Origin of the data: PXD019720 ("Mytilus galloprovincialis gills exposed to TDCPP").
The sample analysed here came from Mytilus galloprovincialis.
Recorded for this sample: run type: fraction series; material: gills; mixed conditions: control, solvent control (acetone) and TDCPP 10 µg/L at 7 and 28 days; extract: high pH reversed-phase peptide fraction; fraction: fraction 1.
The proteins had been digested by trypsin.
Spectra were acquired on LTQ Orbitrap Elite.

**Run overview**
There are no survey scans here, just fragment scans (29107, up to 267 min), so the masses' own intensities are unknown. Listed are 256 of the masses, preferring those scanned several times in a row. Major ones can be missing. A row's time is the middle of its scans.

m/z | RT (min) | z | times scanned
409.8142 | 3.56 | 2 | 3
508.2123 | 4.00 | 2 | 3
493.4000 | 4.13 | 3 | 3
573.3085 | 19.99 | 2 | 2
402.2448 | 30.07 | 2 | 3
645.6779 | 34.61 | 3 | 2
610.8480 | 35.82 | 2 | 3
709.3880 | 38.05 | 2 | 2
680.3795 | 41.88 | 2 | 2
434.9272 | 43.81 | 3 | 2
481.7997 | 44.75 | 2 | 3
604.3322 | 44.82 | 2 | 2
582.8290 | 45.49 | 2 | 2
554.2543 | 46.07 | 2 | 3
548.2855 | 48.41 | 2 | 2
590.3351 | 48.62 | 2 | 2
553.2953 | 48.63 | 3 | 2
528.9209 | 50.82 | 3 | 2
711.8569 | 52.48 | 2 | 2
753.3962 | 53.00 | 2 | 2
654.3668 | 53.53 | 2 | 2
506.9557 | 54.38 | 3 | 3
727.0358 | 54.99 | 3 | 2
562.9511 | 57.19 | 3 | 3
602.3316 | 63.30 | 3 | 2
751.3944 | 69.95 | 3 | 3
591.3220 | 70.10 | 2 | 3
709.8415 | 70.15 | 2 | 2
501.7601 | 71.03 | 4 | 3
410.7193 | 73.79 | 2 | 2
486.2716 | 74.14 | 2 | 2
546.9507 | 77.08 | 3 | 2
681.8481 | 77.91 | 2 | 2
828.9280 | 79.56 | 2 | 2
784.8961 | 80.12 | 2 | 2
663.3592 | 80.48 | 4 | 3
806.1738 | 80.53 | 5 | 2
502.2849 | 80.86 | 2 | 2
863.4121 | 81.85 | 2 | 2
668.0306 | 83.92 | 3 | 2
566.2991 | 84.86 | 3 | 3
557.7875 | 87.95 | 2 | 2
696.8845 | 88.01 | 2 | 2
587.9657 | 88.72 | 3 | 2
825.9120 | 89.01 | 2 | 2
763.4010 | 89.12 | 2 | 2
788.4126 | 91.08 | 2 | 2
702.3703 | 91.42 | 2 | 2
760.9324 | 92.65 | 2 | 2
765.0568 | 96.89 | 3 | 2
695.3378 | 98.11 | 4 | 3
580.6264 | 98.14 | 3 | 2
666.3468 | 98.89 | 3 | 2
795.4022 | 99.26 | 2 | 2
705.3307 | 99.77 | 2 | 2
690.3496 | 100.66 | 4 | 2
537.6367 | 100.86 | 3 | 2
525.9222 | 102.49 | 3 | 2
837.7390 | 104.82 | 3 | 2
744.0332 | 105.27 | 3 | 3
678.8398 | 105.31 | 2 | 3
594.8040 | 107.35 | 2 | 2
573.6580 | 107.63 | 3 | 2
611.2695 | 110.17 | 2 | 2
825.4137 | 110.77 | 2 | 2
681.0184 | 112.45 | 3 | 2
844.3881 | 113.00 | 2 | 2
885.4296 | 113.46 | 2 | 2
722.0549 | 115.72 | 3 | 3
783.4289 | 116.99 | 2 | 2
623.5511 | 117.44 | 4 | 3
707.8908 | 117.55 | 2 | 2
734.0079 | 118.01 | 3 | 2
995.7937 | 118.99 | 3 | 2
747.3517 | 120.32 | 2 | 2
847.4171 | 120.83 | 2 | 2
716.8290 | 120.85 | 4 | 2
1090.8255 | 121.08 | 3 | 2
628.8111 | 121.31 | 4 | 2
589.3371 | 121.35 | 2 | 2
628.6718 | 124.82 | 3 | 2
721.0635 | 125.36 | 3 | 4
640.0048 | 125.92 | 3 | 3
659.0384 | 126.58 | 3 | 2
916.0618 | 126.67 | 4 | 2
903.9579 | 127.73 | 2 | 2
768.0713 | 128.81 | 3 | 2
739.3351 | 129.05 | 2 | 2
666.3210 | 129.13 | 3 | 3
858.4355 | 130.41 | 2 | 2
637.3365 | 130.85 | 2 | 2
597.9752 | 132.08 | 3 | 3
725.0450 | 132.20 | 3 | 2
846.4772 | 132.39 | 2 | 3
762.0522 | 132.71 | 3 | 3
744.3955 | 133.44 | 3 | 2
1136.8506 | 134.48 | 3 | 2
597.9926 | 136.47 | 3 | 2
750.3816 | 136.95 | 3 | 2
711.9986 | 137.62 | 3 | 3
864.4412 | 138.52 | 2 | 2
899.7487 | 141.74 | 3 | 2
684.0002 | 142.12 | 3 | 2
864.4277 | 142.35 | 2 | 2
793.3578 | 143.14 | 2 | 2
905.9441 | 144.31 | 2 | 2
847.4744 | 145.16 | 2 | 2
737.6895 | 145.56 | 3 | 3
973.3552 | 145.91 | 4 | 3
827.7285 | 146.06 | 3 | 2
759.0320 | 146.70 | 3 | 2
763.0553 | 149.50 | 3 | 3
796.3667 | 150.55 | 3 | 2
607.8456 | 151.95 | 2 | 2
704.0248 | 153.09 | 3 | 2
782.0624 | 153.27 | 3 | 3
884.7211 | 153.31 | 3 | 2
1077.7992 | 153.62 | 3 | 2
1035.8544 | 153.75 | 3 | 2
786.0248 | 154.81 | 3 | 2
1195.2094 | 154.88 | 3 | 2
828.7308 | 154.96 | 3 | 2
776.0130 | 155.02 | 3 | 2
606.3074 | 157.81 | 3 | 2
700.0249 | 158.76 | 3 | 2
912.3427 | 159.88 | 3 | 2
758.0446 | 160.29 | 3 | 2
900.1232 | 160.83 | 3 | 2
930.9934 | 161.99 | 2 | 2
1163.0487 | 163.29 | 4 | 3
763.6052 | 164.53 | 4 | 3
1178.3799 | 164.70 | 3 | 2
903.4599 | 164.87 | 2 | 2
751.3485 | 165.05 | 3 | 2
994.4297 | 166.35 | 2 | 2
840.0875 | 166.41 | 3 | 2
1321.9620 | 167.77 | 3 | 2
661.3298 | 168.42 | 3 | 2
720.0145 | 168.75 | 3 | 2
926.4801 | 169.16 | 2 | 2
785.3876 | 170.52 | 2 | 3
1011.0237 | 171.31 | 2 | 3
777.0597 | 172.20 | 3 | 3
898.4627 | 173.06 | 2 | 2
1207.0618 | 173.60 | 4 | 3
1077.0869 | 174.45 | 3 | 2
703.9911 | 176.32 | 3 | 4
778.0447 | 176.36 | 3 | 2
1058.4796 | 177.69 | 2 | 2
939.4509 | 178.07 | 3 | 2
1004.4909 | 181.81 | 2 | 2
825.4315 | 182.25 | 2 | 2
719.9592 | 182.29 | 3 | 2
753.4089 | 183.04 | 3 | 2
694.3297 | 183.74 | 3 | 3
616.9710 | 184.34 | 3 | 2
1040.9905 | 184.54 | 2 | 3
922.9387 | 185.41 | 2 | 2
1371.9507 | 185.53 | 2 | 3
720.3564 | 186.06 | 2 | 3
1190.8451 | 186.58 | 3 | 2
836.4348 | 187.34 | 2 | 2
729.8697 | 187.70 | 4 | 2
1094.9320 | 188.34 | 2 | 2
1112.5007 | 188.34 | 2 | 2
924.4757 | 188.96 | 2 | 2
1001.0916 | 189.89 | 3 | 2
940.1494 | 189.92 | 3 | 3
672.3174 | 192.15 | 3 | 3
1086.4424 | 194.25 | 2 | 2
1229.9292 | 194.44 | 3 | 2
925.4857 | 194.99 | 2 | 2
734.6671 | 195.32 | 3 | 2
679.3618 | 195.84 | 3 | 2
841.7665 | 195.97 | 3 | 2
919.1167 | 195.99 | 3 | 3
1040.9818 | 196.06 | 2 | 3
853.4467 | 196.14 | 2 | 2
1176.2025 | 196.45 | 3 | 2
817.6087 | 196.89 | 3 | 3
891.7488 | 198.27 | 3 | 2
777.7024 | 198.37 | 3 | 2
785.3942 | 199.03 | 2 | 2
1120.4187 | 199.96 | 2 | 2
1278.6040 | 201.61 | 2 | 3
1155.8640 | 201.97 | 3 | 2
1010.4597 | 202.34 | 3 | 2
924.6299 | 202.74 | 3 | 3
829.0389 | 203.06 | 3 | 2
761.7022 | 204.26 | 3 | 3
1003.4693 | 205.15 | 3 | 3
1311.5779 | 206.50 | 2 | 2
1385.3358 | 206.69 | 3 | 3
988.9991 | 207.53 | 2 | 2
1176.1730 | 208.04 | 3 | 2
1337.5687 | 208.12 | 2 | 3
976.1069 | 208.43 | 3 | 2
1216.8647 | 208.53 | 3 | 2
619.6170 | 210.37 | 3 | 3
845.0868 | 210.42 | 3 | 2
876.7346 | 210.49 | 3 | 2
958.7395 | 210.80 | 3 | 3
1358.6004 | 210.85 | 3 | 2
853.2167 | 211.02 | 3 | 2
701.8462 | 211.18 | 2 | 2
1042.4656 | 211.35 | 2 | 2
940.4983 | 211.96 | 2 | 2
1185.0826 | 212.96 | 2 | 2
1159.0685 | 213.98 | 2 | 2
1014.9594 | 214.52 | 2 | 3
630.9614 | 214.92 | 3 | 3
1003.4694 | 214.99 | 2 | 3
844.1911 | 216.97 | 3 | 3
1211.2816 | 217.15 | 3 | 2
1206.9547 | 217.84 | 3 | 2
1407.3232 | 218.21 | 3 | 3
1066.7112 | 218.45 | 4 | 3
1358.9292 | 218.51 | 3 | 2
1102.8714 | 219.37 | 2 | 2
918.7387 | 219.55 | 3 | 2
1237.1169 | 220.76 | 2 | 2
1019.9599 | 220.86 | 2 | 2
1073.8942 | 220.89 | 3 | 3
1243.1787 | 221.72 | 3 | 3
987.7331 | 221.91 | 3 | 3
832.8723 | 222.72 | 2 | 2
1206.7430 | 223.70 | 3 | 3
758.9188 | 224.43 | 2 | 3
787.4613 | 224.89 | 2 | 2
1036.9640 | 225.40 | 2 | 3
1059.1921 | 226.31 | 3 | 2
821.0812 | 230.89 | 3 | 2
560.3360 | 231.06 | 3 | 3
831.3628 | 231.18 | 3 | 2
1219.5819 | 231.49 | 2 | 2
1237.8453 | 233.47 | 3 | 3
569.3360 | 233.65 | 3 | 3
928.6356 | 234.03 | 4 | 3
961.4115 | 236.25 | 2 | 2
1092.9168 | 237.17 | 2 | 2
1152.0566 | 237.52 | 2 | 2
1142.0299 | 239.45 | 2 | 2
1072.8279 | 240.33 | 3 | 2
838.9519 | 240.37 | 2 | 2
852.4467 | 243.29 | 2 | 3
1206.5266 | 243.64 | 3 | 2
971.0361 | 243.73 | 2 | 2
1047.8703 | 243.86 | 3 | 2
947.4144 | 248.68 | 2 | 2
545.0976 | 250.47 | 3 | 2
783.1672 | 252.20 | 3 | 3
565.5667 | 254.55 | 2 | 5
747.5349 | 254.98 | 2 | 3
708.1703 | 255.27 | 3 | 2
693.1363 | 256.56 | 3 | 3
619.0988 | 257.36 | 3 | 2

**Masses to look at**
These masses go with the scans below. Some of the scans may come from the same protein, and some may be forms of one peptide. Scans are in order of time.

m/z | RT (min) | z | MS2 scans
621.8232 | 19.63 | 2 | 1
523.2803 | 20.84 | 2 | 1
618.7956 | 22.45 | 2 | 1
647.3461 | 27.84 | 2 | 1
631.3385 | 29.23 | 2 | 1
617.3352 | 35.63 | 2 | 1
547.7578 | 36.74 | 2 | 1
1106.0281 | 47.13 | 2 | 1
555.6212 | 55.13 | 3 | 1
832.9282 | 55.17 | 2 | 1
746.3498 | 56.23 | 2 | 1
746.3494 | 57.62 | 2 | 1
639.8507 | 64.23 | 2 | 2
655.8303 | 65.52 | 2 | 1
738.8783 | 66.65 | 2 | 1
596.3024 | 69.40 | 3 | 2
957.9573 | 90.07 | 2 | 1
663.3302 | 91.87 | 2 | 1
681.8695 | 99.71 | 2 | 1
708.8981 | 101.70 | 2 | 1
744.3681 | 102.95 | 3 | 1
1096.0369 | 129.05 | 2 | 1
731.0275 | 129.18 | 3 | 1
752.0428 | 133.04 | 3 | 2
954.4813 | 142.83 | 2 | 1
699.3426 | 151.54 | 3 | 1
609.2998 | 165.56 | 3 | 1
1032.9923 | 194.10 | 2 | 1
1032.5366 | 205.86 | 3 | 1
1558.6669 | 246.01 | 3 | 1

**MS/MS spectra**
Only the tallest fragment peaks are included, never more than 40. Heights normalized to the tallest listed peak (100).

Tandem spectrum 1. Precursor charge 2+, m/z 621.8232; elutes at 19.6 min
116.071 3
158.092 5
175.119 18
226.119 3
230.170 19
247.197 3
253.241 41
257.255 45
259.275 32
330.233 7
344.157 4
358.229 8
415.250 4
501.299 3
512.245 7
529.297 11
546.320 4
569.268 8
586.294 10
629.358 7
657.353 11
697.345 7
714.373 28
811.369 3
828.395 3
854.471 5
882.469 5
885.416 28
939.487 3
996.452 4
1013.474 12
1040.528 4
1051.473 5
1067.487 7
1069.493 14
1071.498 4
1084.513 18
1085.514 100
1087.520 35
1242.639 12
Call: (+229.16)-QGNQGPAGER [99%]
Identified fragments: 158.092 -> y1-NH3, 175.119 -> y1, 226.119 -> internal GPA, 230.170 -> whole tag, 330.233 -> a1, 344.157 -> y3-NH3, 358.229 -> b1, 415.250 -> b2, 501.299 -> a3, 512.245 -> y5-NH3, 529.297 -> b3, 569.268 -> y6-NH3, 586.294 -> y6, 629.358 -> a4, 657.353 -> b4, 697.345 -> b5-NH3, 714.373 -> b5, 811.369 -> y8-NH3, 828.395 -> y8, 854.471 -> a7, 882.469 -> b7, 885.416 -> y9, 939.487 -> b8, 1242.639 -> precursor

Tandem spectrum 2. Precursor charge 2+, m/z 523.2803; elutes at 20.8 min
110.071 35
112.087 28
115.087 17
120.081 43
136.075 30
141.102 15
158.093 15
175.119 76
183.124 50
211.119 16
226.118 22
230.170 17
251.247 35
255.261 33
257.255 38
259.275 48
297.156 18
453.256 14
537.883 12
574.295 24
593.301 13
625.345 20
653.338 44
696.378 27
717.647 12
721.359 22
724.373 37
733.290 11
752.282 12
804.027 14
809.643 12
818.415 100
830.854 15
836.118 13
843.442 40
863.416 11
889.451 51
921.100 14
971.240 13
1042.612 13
Call: RAPQAEAFR [99%]
Identified fragments: 112.087 -> Imm-R-NH3, 120.081 -> Imm-F, 158.093 -> y1-NH3, 175.119 -> y1, 211.119 -> b2-NH3, 226.118 -> internal PQ, 297.156 -> y5^2, 453.256 -> b4, 593.301 -> y5, 625.345 -> a6, 653.338 -> b6, 696.378 -> a7, 721.359 -> y6, 724.373 -> b7, 818.415 -> y7, 889.451 -> y8

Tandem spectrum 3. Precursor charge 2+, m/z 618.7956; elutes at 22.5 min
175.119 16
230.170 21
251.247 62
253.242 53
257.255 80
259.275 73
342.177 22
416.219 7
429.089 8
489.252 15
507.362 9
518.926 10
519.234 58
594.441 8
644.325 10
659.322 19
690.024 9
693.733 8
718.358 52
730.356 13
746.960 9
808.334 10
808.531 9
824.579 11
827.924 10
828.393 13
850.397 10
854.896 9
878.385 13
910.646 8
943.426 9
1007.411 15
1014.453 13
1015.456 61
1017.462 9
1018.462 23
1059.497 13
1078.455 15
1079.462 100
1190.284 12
Call: (+229.16)-GAGTSDC(+57.02)PSR [90%]
Identified fragments: 175.119 -> y1, 230.170 -> whole tag, 342.177 -> y3-NH3, 519.234 -> y4, 718.358 -> b6, 850.397 -> a7, 878.385 -> b7

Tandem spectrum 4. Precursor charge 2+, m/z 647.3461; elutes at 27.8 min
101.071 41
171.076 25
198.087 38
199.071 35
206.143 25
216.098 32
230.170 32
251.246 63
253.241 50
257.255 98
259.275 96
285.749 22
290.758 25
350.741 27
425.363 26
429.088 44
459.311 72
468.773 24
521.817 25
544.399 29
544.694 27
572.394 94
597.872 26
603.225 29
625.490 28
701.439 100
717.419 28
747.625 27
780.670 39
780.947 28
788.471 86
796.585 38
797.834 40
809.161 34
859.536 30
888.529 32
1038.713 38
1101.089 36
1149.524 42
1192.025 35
Call: TK(+229.16)LESQSQSG [45%]; else something unlisted [55%]
Identified fragments: 101.071 -> Imm-Q, 230.170 -> whole tag, 459.311 -> b2, 544.399 -> a3, 572.394 -> b3, 701.439 -> b4, 788.471 -> b5

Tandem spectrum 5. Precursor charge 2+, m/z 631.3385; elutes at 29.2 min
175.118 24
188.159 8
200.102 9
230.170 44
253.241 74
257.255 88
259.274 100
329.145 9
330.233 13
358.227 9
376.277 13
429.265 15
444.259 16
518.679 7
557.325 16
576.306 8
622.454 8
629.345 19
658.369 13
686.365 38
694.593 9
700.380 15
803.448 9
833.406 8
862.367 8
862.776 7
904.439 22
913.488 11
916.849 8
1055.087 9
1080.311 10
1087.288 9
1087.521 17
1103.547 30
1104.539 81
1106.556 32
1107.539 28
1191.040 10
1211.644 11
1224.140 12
Call: (+229.16)-QAQEINSSR [85%]; else something unlisted [15%]
Identified fragments: 175.118 -> y1, 230.170 -> whole tag, 330.233 -> a1, 358.227 -> b1, 429.265 -> b2, 557.325 -> b3, 576.306 -> y5, 658.369 -> a4, 686.365 -> b4, 833.406 -> y7, 904.439 -> y8, 913.488 -> b6

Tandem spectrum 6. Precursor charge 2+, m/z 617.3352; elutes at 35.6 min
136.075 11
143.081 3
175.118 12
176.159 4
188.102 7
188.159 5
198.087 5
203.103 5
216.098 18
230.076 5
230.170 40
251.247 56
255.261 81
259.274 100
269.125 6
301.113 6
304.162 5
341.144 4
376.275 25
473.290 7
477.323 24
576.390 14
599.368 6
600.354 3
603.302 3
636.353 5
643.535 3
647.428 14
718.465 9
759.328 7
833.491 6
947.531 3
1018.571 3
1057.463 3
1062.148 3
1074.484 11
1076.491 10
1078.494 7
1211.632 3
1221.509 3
Call: no reliable match

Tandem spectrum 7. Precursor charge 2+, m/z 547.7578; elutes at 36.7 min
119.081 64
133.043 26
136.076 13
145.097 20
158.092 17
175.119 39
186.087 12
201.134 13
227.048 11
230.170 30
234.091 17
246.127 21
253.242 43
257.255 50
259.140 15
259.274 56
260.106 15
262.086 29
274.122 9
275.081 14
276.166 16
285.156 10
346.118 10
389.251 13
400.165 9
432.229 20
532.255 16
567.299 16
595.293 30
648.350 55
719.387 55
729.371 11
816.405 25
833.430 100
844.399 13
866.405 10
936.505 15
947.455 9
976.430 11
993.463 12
Call: TC(+57.02)NAVC(+57.02)ITR [99%]
Identified fragments: 133.043 -> Imm-C(cam), 158.092 -> y1-NH3, 175.119 -> y1, 186.087 -> internal NA, 234.091 -> a2, 246.127 -> internal C(+57.02)I-CO, 259.140 -> y2-NH3, 260.106 -> internal VC(+57.02), 262.086 -> b2, 274.122 -> internal C(+57.02)I, 275.081 -> internal C(+57.02)N, 276.166 -> y2, 285.156 -> internal NAV, 346.118 -> internal C(+57.02)NA, 389.251 -> y3, 532.255 -> y4-NH3, 648.350 -> y5, 719.387 -> y6, 816.405 -> y7-NH3, 833.430 -> y7, 976.430 -> y8-NH3, 993.463 -> y8

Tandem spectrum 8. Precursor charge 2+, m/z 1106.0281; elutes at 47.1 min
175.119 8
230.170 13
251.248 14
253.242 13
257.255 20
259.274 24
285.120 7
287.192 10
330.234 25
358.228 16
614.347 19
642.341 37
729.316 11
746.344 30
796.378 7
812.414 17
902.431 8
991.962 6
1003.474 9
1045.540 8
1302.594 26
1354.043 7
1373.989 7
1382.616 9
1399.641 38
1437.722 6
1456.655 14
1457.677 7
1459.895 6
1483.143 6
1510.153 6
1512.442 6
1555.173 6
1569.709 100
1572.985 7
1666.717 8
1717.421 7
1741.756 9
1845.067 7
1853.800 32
Call: (+229.16)-GAP(+15.99)GNP(+15.99)GPP(+15.99)GETGVP(+15.99)GNTGER [70%]; else something unlisted [30%]
Identified fragments: 175.119 -> y1, 230.170 -> whole tag, 285.120 -> internal P(+15.99)GN, 287.192 -> b1, 330.234 -> a2, 358.228 -> b2, 614.347 -> a5, 642.341 -> b5, 729.316 -> y7-NH3, 746.344 -> y7, 812.414 -> b7, 902.431 -> y9, 1003.474 -> y10, 1302.594 -> y13, 1382.616 -> y14-NH3, 1399.641 -> y14, 1456.655 -> y15, 1569.709 -> y16, 1666.717 -> y17-NH3, 1853.800 -> y19

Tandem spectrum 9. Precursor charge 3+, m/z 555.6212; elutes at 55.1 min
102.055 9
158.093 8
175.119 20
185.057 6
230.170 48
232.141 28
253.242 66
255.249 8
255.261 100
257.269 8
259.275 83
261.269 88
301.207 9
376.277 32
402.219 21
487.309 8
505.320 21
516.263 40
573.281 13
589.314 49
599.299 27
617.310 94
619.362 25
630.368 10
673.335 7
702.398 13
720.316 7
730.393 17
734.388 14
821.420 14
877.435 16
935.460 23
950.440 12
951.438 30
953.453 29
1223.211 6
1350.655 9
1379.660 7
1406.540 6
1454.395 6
Call: (+229.16)-GDNTINSDNEK(+229.16) [99%]
Identified fragments: 102.055 -> Imm-E, 230.170 -> whole tag, 376.277 -> y1, 402.219 -> b2, 487.309 -> y2-H2O, 505.320 -> y2, 516.263 -> b3, 589.314 -> a4, 599.299 -> b4-H2O, 617.310 -> b4, 619.362 -> y3, 702.398 -> a5, 730.393 -> b5, 734.388 -> y4, 821.420 -> y5, 935.460 -> y6

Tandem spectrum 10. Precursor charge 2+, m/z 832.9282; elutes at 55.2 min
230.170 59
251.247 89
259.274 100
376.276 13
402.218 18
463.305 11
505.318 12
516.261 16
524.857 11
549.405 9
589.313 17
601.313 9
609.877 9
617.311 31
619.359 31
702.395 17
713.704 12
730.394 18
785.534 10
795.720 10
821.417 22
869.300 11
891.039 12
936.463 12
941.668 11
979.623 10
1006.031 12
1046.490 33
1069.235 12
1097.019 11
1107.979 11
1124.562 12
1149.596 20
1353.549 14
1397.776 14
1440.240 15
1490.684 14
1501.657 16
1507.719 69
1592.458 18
Same neutral mass as scan 9, at another charge and at about the same time. Shared peaks include that scan's b2, b3, b4, b5, y1, y2, y3 and y5.
Call: (+229.16)-GDNTINSDNEK(+229.16) [99%]
Identified fragments: 230.170 -> whole tag, 376.276 -> y1, 402.218 -> b2, 505.318 -> y2, 516.261 -> b3, 589.313 -> a4, 617.311 -> b4, 619.359 -> y3, 702.395 -> a5, 730.394 -> b5, 821.417 -> y5, 1046.490 -> b8, 1149.596 -> y8

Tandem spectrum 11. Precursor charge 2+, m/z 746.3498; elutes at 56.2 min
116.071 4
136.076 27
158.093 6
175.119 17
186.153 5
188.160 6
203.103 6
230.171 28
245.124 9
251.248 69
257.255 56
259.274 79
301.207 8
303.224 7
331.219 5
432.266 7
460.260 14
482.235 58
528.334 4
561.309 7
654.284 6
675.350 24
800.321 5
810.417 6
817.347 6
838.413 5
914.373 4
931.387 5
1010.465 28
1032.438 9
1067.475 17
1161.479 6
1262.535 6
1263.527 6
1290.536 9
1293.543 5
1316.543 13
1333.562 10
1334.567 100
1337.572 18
Call: (+229.16)-TETNYGN(+0.98)GYSR [99%]
Identified fragments: 136.076 -> Imm-Y, 158.093 -> y1-NH3, 175.119 -> y1, 230.171 -> whole tag, 245.124 -> y2-NH3, 303.224 -> a1, 331.219 -> b1, 432.266 -> a2, 460.260 -> b2, 482.235 -> y4, 561.309 -> b3, 654.284 -> y6, 675.350 -> b4, 800.321 -> y7-NH3, 810.417 -> a5, 817.347 -> y7, 838.413 -> b5, 931.387 -> y8, 1010.465 -> b7, 1032.438 -> y9, 1067.475 -> b8, 1161.479 -> y10

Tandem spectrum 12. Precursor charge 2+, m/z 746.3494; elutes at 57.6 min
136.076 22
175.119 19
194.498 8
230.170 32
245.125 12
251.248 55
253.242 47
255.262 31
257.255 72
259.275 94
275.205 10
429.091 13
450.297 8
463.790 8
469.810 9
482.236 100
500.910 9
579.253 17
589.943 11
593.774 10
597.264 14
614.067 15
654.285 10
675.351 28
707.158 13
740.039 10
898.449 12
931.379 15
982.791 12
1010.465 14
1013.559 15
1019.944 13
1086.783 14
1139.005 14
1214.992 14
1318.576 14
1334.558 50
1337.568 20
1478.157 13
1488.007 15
The same precursor as scan 11. Recurring here: scan 11's b4, b7, y1, y4 and y6.
Call: (+229.16)-TETNYGN(+0.98)GYSR [99%]
Identified fragments: 136.076 -> Imm-Y, 175.119 -> y1, 230.170 -> whole tag, 245.125 -> y2-NH3, 482.236 -> y4, 579.253 -> y5-H2O, 597.264 -> y5, 654.285 -> y6, 675.351 -> b4, 1010.465 -> b7

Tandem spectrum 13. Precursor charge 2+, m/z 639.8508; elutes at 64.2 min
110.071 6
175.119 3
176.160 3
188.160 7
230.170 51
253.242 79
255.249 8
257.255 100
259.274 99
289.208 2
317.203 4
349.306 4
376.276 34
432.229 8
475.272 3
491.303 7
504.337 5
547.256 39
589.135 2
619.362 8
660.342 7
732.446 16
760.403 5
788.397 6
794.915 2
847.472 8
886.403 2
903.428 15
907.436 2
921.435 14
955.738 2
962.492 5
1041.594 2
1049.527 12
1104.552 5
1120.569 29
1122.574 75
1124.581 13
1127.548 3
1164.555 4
Call: (+229.16)-SDDLQDK(+229.16) [90%]
Identified fragments: 230.170 -> whole tag, 289.208 -> a1, 317.203 -> b1, 376.276 -> y1, 432.229 -> b2, 491.303 -> y2, 547.256 -> b3, 619.362 -> y3, 660.342 -> b4, 732.446 -> y4, 760.403 -> a5, 788.397 -> b5, 847.472 -> y5, 886.403 -> b6-NH3, 903.428 -> b6, 962.492 -> y6

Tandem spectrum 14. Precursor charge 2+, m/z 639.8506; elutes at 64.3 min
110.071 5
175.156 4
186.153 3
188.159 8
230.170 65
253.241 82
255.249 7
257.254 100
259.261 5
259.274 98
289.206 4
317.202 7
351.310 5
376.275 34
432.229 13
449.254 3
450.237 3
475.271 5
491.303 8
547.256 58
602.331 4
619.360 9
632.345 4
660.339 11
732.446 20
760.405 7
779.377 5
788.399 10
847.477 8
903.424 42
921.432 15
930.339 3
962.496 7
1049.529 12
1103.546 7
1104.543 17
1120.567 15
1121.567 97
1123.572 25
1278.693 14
Same precursor as scan 13 and at about the same time. The peaks in common include that scan's b5, b6, y1, y2, y3, y4, y5 and y6.
Call: (+229.16)-SDDLQDK(+229.16) [95%]
Identified fragments: 230.170 -> whole tag, 289.206 -> a1, 317.202 -> b1, 376.275 -> y1, 432.229 -> b2, 491.303 -> y2, 547.256 -> b3, 602.331 -> y3-NH3, 619.360 -> y3, 632.345 -> a4, 660.339 -> b4, 732.446 -> y4, 760.405 -> a5, 788.399 -> b5, 847.477 -> y5, 903.424 -> b6, 962.496 -> y6, 1278.693 -> precursor

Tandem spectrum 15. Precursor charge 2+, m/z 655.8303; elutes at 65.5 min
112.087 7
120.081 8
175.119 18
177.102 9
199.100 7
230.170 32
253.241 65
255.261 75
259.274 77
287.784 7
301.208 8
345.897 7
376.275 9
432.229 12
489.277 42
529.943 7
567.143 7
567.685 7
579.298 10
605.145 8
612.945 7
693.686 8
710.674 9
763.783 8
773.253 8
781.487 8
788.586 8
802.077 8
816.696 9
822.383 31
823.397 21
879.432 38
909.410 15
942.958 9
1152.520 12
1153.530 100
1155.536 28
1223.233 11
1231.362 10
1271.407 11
Call: (+229.16)-SDFQDSVQR [70%]; else something unlisted [30%]
Identified fragments: 112.087 -> Imm-R-NH3, 120.081 -> Imm-F, 175.119 -> y1, 230.170 -> whole tag, 432.229 -> b2, 489.277 -> y4, 579.298 -> b3, 822.383 -> b5, 879.432 -> y7, 909.410 -> b6

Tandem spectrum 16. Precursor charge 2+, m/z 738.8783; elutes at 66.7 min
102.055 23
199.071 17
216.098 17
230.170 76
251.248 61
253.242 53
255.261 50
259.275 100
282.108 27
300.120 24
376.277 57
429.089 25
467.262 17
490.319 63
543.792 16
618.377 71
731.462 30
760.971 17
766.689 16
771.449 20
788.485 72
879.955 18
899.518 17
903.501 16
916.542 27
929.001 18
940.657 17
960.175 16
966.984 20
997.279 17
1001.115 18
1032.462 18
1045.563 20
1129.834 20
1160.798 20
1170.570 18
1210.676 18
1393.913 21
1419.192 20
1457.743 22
Call: (+42.01)-SSTNEQGLQNK(+229.16) [99%]
Identified fragments: 102.055 -> a1, 199.071 -> b2-H2O, 230.170 -> whole tag, 300.120 -> b3-H2O, 376.277 -> y1, 490.319 -> y2, 618.377 -> y3, 731.462 -> y4, 771.449 -> y5-NH3, 788.485 -> y5, 899.518 -> y6-NH3, 916.542 -> y6

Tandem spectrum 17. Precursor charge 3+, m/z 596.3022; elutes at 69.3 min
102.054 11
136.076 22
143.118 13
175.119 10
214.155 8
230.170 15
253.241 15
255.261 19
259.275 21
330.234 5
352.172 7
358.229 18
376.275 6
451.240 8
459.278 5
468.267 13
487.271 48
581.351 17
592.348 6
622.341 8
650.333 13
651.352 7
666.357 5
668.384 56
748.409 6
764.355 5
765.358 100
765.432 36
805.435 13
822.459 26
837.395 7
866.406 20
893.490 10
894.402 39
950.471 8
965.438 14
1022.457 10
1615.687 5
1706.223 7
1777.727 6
Call: (+229.16)-QEYDEAGPSIVH(+57.02)R [75%]; else something unlisted [25%]
Identified fragments: 102.054 -> Imm-E, 136.076 -> Imm-Y, 175.119 -> y1, 230.170 -> whole tag, 330.234 -> a1, 352.172 -> y2-NH3, 358.229 -> b1, 451.240 -> y3-NH3, 459.278 -> a2, 468.267 -> y3, 487.271 -> b2, 581.351 -> y4, 622.341 -> a3, 650.333 -> b3, 651.352 -> y5-NH3, 668.384 -> y5, 748.409 -> y6-NH3, 765.358 -> b4, 765.432 -> y6, 805.435 -> y7-NH3, 822.459 -> y7, 866.406 -> a5, 893.490 -> y8, 894.402 -> b5, 965.438 -> b6, 1022.457 -> b7

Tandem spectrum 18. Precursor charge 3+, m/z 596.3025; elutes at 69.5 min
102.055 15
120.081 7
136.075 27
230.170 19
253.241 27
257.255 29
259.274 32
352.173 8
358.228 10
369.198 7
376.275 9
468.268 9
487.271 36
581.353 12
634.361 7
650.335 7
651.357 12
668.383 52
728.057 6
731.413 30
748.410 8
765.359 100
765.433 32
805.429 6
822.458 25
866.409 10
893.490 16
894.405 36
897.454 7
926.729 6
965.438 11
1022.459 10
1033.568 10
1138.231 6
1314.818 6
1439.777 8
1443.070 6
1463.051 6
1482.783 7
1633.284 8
Call: (+229.16)-QEYDEAGPSIVH(+57.02)R [75%]; else something unlisted [25%]
Identified fragments: 102.055 -> Imm-E, 136.075 -> Imm-Y, 230.170 -> whole tag, 352.173 -> y2-NH3, 358.228 -> b1, 369.198 -> y2, 468.268 -> y3, 487.271 -> b2, 581.353 -> y4, 650.335 -> b3, 651.357 -> y5-NH3, 668.383 -> y5, 748.410 -> y6-NH3, 765.359 -> b4, 765.433 -> y6, 805.429 -> y7-NH3, 822.458 -> y7, 866.409 -> a5, 893.490 -> y8, 894.405 -> b5, 965.438 -> b6, 1022.459 -> b7

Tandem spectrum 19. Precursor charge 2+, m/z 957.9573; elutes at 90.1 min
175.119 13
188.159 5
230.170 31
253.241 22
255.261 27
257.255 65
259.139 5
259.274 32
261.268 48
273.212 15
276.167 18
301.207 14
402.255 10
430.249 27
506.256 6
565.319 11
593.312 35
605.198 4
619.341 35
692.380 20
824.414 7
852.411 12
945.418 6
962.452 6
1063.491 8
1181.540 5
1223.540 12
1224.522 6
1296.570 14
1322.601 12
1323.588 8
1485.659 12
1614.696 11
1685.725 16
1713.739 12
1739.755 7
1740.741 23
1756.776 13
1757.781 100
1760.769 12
Call: (+229.16)-AEYVC(+57.02)TNNDITETR [99%]
Identified fragments: 175.119 -> y1, 230.170 -> whole tag, 259.139 -> y2-NH3, 273.212 -> a1, 276.167 -> y2, 301.207 -> b1, 402.255 -> a2, 430.249 -> b2, 506.256 -> y4, 565.319 -> a3, 593.312 -> b3, 619.341 -> y5, 692.380 -> b4, 824.414 -> a5, 852.411 -> b5, 945.418 -> y8-NH3, 962.452 -> y8, 1063.491 -> y9, 1181.540 -> b8, 1223.540 -> y10, 1296.570 -> b9, 1322.601 -> y11, 1485.659 -> y12, 1614.696 -> y13

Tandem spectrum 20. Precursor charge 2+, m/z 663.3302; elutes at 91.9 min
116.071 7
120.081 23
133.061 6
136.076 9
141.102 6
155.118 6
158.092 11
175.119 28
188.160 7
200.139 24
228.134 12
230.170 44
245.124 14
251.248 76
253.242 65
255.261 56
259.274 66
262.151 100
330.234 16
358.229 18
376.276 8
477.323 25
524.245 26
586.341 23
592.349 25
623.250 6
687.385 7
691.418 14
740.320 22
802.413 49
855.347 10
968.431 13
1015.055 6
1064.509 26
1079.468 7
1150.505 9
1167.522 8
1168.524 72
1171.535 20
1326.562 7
Call: (+229.16)-QLDTDFDSR [99%]
Identified fragments: 120.081 -> Imm-F, 158.092 -> y1-NH3, 175.119 -> y1, 230.170 -> whole tag, 245.124 -> y2-NH3, 262.151 -> y2, 330.234 -> a1, 358.229 -> b1, 524.245 -> y4, 586.341 -> b3, 687.385 -> b4, 740.320 -> y6, 802.413 -> b5, 855.347 -> y7, 968.431 -> y8, 1064.509 -> b7

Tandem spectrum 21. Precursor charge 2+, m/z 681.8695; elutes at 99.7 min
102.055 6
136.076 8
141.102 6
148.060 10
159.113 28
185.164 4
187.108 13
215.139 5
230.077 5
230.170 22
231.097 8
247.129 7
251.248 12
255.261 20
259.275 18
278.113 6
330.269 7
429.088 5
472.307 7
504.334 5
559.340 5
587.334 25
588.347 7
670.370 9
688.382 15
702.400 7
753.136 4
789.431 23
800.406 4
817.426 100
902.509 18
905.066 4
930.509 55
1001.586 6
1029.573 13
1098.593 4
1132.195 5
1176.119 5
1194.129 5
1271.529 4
Call: DNK(+229.16)TELVSVE [99%]
Identified fragments: 102.055 -> Imm-E, 148.060 -> y1, 159.113 -> internal VS-CO, 187.108 -> internal VS, 230.077 -> b2, 230.170 -> whole tag, 231.097 -> internal TE, 247.129 -> y2, 472.307 -> internal NK(+229.16), 559.340 -> a3, 587.334 -> b3, 670.370 -> b4-H2O, 688.382 -> b4, 702.400 -> internal NK(+229.16)TE, 789.431 -> a5, 817.426 -> b5, 902.509 -> a6, 930.509 -> b6, 1001.586 -> a7, 1029.573 -> b7, 1098.593 -> b8-H2O

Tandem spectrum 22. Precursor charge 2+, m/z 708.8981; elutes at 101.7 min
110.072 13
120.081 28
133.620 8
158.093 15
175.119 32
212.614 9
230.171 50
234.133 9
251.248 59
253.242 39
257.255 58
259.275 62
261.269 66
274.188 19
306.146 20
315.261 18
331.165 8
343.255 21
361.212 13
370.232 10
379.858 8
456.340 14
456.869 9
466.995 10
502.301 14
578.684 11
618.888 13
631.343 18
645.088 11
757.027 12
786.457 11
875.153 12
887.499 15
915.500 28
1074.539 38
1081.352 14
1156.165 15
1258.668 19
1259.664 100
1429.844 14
Call: (+229.16)-IIQSDEVEVR [99%]
Identified fragments: 158.093 -> y1-NH3, 175.119 -> y1, 230.171 -> whole tag, 274.188 -> y2, 315.261 -> a1, 343.255 -> b1, 456.340 -> b2, 502.301 -> y4, 631.343 -> y5, 786.457 -> b5, 915.500 -> b6, 1074.539 -> y9

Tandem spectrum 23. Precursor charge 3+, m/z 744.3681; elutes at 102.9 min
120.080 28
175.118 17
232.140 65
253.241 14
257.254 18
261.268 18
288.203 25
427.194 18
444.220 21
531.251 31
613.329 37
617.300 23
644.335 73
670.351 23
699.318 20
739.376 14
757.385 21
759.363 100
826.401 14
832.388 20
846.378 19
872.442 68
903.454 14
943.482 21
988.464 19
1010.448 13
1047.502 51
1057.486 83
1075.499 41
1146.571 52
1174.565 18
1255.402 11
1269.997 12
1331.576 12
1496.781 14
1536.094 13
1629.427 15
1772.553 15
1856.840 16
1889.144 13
Call: IRDLDGSSSGSVNAIDLSPDGR [99%]
Identified fragments: 175.118 -> y1, 232.140 -> y2, 427.194 -> y4-NH3, 444.220 -> y4, 531.251 -> y5, 613.329 -> b5, 644.335 -> y6, 670.351 -> b6, 739.376 -> b7-H2O, 757.385 -> b7, 759.363 -> y7, 826.401 -> b8-H2O, 872.442 -> y8, 943.482 -> y9, 988.464 -> b10, 1047.502 -> a11, 1057.486 -> b11-H2O, 1075.499 -> b11, 1146.571 -> a12, 1174.565 -> b12

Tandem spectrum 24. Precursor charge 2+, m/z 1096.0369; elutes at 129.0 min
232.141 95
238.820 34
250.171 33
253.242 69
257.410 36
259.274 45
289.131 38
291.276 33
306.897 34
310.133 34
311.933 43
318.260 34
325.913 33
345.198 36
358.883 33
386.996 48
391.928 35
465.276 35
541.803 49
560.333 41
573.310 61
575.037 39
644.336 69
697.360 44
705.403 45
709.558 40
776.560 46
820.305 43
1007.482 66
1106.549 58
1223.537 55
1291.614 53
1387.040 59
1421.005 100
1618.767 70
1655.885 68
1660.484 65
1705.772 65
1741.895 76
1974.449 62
Relative to scan 23, this peptide measures about 40.02 Da lighter. Recurring here: that scan's y2 and y6. Shifted by that mass: that scan's b5 to 573.310 (b3 here).
Call: (+229.16)-DLDGSSSGSVNAIDLSPDGR [60%]; else something unlisted [40%]
Identified fragments: 232.141 -> y2, 345.198 -> b1, 573.310 -> b3, 644.336 -> y6, 1618.767 -> y17

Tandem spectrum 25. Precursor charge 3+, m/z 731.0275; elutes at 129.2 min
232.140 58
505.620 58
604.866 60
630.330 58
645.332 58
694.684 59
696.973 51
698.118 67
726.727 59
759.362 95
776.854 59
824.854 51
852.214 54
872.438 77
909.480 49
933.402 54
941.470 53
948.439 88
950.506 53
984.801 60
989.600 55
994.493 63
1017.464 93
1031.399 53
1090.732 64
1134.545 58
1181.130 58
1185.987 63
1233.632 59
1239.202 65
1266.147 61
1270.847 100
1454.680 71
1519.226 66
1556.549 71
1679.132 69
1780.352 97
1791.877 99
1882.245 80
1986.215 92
Compared with scan 23, the neutral mass is about 40.02 Da lighter. The peaks in common include scan 23's y2, y7 and y8. Moved by the same mass: that scan's b6 to 630.330 (b4 here), b10 to 948.439 (b8 here), b12 to 1134.545 (b10 here).
Call: (+229.16)-DLDGSSSGSVNAIDLSPDGR [90%]
Identified fragments: 232.140 -> y2, 630.330 -> b4, 759.362 -> y7, 872.438 -> y8, 948.439 -> b8, 1017.464 -> b9-H2O, 1134.545 -> b10

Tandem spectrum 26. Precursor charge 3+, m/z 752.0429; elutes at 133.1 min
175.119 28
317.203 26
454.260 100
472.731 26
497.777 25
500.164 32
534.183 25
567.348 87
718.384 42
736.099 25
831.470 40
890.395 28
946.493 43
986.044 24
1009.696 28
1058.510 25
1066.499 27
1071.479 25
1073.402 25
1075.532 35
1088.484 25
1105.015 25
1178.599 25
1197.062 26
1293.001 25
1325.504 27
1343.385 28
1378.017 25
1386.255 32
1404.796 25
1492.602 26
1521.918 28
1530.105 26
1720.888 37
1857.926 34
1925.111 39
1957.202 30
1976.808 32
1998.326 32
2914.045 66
Call: (+229.16)-SHLPDDGDLEDLNSLTQR [99%]
Identified fragments: 175.119 -> y1, 317.203 -> b1, 454.260 -> b2, 500.164 -> internal PDDGD, 567.348 -> b3, 718.384 -> y6, 831.470 -> y7, 946.493 -> y8, 1058.510 -> y9-NH3, 1066.499 -> b8, 1075.532 -> y9

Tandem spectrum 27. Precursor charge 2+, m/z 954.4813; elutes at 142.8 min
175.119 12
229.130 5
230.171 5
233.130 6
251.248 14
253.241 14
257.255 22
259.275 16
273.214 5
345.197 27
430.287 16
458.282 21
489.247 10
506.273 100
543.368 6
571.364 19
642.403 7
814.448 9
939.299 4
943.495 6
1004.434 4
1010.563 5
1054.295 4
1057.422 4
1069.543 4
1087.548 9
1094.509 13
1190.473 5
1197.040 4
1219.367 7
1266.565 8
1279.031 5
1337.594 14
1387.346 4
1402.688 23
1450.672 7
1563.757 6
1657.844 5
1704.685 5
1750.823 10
Call: (+229.16)-DLLAGDESGLSDPYAR [99%]
Identified fragments: 175.119 -> y1, 229.130 -> y2-NH3, 230.171 -> whole tag, 345.197 -> b1, 430.287 -> a2, 458.282 -> b2, 489.247 -> y4-NH3, 506.273 -> y4, 543.368 -> a3, 571.364 -> b3, 642.403 -> b4, 814.448 -> b6, 943.495 -> b7, 1069.543 -> b9-H2O, 1087.548 -> b9, 1094.509 -> y10, 1266.565 -> y12, 1337.594 -> y13, 1402.688 -> b12, 1450.672 -> y14, 1563.757 -> y15

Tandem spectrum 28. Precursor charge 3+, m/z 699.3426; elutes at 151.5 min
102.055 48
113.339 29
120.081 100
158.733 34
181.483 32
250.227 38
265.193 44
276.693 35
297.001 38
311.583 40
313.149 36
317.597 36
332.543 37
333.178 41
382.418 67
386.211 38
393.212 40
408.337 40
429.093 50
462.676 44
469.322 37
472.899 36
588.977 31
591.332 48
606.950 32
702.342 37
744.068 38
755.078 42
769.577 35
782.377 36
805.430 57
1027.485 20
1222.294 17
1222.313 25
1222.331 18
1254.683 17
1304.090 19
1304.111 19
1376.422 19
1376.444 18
Call: (+229.16)-DVFVDFENAQPTEAER [60%]; else something unlisted [40%]
Identified fragments: 102.055 -> Imm-E, 120.081 -> Imm-F, 591.332 -> b3, 702.342 -> y6, 805.430 -> b5

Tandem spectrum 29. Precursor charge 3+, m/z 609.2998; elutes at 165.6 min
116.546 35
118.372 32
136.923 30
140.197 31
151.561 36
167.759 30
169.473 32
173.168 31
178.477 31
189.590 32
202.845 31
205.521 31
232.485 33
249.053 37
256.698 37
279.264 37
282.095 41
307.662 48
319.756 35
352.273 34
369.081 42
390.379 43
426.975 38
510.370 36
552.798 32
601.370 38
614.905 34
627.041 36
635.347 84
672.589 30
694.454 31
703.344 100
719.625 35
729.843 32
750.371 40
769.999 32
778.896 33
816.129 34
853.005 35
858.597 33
Call: (+229.16)-VSGDDMEIDAFELR [60%]; else something unlisted [40%]
Identified fragments: 635.347 -> y5, 703.344 -> b5, 750.371 -> y6

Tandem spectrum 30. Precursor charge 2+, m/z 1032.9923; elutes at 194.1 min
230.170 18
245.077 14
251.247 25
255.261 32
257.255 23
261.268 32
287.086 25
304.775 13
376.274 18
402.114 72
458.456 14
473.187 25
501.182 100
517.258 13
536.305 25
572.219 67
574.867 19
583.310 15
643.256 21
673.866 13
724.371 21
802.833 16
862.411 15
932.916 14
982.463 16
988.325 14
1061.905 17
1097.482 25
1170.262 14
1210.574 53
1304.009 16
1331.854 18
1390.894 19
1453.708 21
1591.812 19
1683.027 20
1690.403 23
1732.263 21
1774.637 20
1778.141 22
Call: (+42.01)-DEDVAAIVIDNGSGMC(+57.02)K(+229.16) [50%]; else (+42.01)-DEDVAALVIDNGSGMC(+57.02)K(+229.16) [50%]
I/L variants: identical fragment masses.
Identified fragments (first sequence): 230.170 -> whole tag, 245.077 -> internal ED, 287.086 -> b2, 376.274 -> y1, 402.114 -> b3, 473.187 -> a4, 501.182 -> b4, 536.305 -> y2, 572.219 -> b5, 643.256 -> b6, 724.371 -> y4, 982.463 -> y7, 1097.482 -> y8, 1210.574 -> y9

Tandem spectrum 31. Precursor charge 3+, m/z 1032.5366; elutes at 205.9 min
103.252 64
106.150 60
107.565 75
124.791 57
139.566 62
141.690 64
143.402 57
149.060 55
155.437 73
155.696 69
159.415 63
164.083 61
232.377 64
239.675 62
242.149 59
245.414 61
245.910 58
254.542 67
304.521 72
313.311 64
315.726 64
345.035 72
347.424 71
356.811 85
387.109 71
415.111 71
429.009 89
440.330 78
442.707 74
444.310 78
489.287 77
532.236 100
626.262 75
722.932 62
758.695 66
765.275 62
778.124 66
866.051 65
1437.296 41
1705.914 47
Call: unknown

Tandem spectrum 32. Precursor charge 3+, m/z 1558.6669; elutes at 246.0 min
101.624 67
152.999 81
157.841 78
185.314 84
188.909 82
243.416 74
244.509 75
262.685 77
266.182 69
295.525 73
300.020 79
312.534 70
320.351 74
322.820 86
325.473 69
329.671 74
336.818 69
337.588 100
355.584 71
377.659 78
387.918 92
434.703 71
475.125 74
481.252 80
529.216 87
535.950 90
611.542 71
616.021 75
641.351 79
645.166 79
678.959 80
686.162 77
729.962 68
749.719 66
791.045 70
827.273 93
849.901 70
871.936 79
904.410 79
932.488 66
Call: no peptide assigned

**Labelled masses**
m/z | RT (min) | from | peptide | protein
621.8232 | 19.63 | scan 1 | (+229.16)-QGNQGPAGER | Collagen, type V/XI/XXIV/XXVII, alpha (A0A8B6G747)
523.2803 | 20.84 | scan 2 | RAPQAEAFR | Collagen, type V/XI/XXIV/XXVII, alpha (A0A8B6G747)
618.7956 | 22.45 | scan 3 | (+229.16)-GAGTSDC(+57.02)PSR | NAD(P)H oxidase (H2O2-forming) (A0A8B6GX76)
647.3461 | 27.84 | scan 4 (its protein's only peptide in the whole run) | TK(+229.16)LESQSQSG (only a guess) | BAI1-associated protein 3 (A0A8B6CMQ5), if the peptide is right (rests on one peptide)
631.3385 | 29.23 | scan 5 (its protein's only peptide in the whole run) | (+229.16)-QAQEINSSR | Conserved oligomeric Golgi complex subunit 8 (A0A8B6EIA4) (rests on one peptide)
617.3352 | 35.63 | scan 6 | unknown | -
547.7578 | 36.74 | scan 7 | TC(+57.02)NAVC(+57.02)ITR | Cilia- and flagella-associated protein 52 (A0A8B6F1U6)
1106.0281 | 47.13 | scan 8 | (+229.16)-GAP(+15.99)GNP(+15.99)GPP(+15.99)GETGVP(+15.99)GNTGER (uncertain) | Collagen, type V/XI/XXIV/XXVII, alpha (A0A8B6G747), if the peptide is right
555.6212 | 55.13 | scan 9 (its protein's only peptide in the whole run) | (+229.16)-GDNTINSDNEK(+229.16) | Uncharacterized protein (A0A8B6BYR4) (rests on one peptide)
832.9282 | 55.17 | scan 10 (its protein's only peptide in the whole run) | (+229.16)-GDNTINSDNEK(+229.16) | Uncharacterized protein (A0A8B6BYR4) (rests on one peptide)
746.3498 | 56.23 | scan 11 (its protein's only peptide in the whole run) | (+229.16)-TETNYGN(+0.98)GYSR | MgC1q44 (rests on one peptide)
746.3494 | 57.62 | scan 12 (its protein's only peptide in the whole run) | (+229.16)-TETNYGN(+0.98)GYSR | MgC1q44 (rests on one peptide)
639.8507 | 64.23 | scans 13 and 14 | (+229.16)-SDDLQDK(+229.16) | CYRIA/CYRIB Rac1 binding domain-containing protein (A0A8B6FTK4)
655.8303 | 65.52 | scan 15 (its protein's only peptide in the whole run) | (+229.16)-SDFQDSVQR (uncertain) | t-SNARE coiled-coil homology domain-containing protein (A0A8B6D756), if the peptide is right (rests on one peptide)
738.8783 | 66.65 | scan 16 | (+42.01)-SSTNEQGLQNK(+229.16) | Rho GTPase-activating protein 8 (A0A8B6DT77)
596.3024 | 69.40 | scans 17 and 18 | (+229.16)-QEYDEAGPSIVH(+57.02)R (uncertain) | a variant or close relative of Actin (A0A8B6GYR0), if the peptide is right
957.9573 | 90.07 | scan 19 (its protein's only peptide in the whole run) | (+229.16)-AEYVC(+57.02)TNNDITETR | Galectin (A0A8B6G7F6) (rests on one peptide)
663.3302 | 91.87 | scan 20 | (+229.16)-QLDTDFDSR | Calponin-homology (CH) domain-containing protein (A0A8B6E5J1)
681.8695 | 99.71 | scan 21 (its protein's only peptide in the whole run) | DNK(+229.16)TELVSVE | Dihydropteridine reductase (A0A8B6E8V1) (rests on one peptide)
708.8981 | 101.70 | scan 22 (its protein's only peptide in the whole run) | (+229.16)-IIQSDEVEVR | NUP160 middle TPR domain-containing protein (A0A8B6HLG8) (rests on one peptide)
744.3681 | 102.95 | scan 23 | IRDLDGSSSGSVNAIDLSPDGR | Cilia- and flagella-associated protein 52 (A0A8B6F1U6)
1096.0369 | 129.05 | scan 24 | (+229.16)-DLDGSSSGSVNAIDLSPDGR (uncertain) | Cilia- and flagella-associated protein 52 (A0A8B6F1U6), if the peptide is right
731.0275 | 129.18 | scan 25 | (+229.16)-DLDGSSSGSVNAIDLSPDGR | Cilia- and flagella-associated protein 52 (A0A8B6F1U6)
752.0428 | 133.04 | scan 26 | (+229.16)-SHLPDDGDLEDLNSLTQR | Calponin-homology (CH) domain-containing protein (A0A8B6E5J1)
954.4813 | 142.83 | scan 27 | (+229.16)-DLLAGDESGLSDPYAR | C2 domain-containing protein (A0A8B6FZ76)
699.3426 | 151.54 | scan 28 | (+229.16)-DVFVDFENAQPTEAER (uncertain) | CYRIA/CYRIB Rac1 binding domain-containing protein (A0A8B6FTK4), if the peptide is right
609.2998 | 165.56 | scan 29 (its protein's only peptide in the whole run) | (+229.16)-VSGDDMEIDAFELR (uncertain) | non-specific serine/threonine protein kinase (A0A8B6CMY8), if the peptide is right (rests on one peptide)
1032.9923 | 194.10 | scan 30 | (+42.01)-DEDVAAIVIDNGSGMC(+57.02)K(+229.16) (I or L uncertain) | Actin (A0A8B6GYR0)
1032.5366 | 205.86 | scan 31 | unknown | -
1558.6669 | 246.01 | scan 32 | unknown | -

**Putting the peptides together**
- Scans 1 and 2: 2 peptides of Collagen, type V/XI/XXIV/XXVII, alpha (MGAL_10B040765, A0A8B6G747). These scans cover residues 254-262 and 1032-1041 of its 1179 residues. Scan 8 may belong here too.
- Scans 7, 23 and 25: 3 peptides of Cilia- and flagella-associated protein 52 (MGAL_10B001366, A0A8B6F1U6). These scans cover residues 418-426 and 592-613 of its 677 residues. Scan 24 may belong here too.
- Scans 20 and 26: 2 peptides of Calponin-homology (CH) domain-containing protein (MGAL_10B064526, A0A8B6E5J1). These scans cover residues 132-140 and 741-758 of its 1630 residues.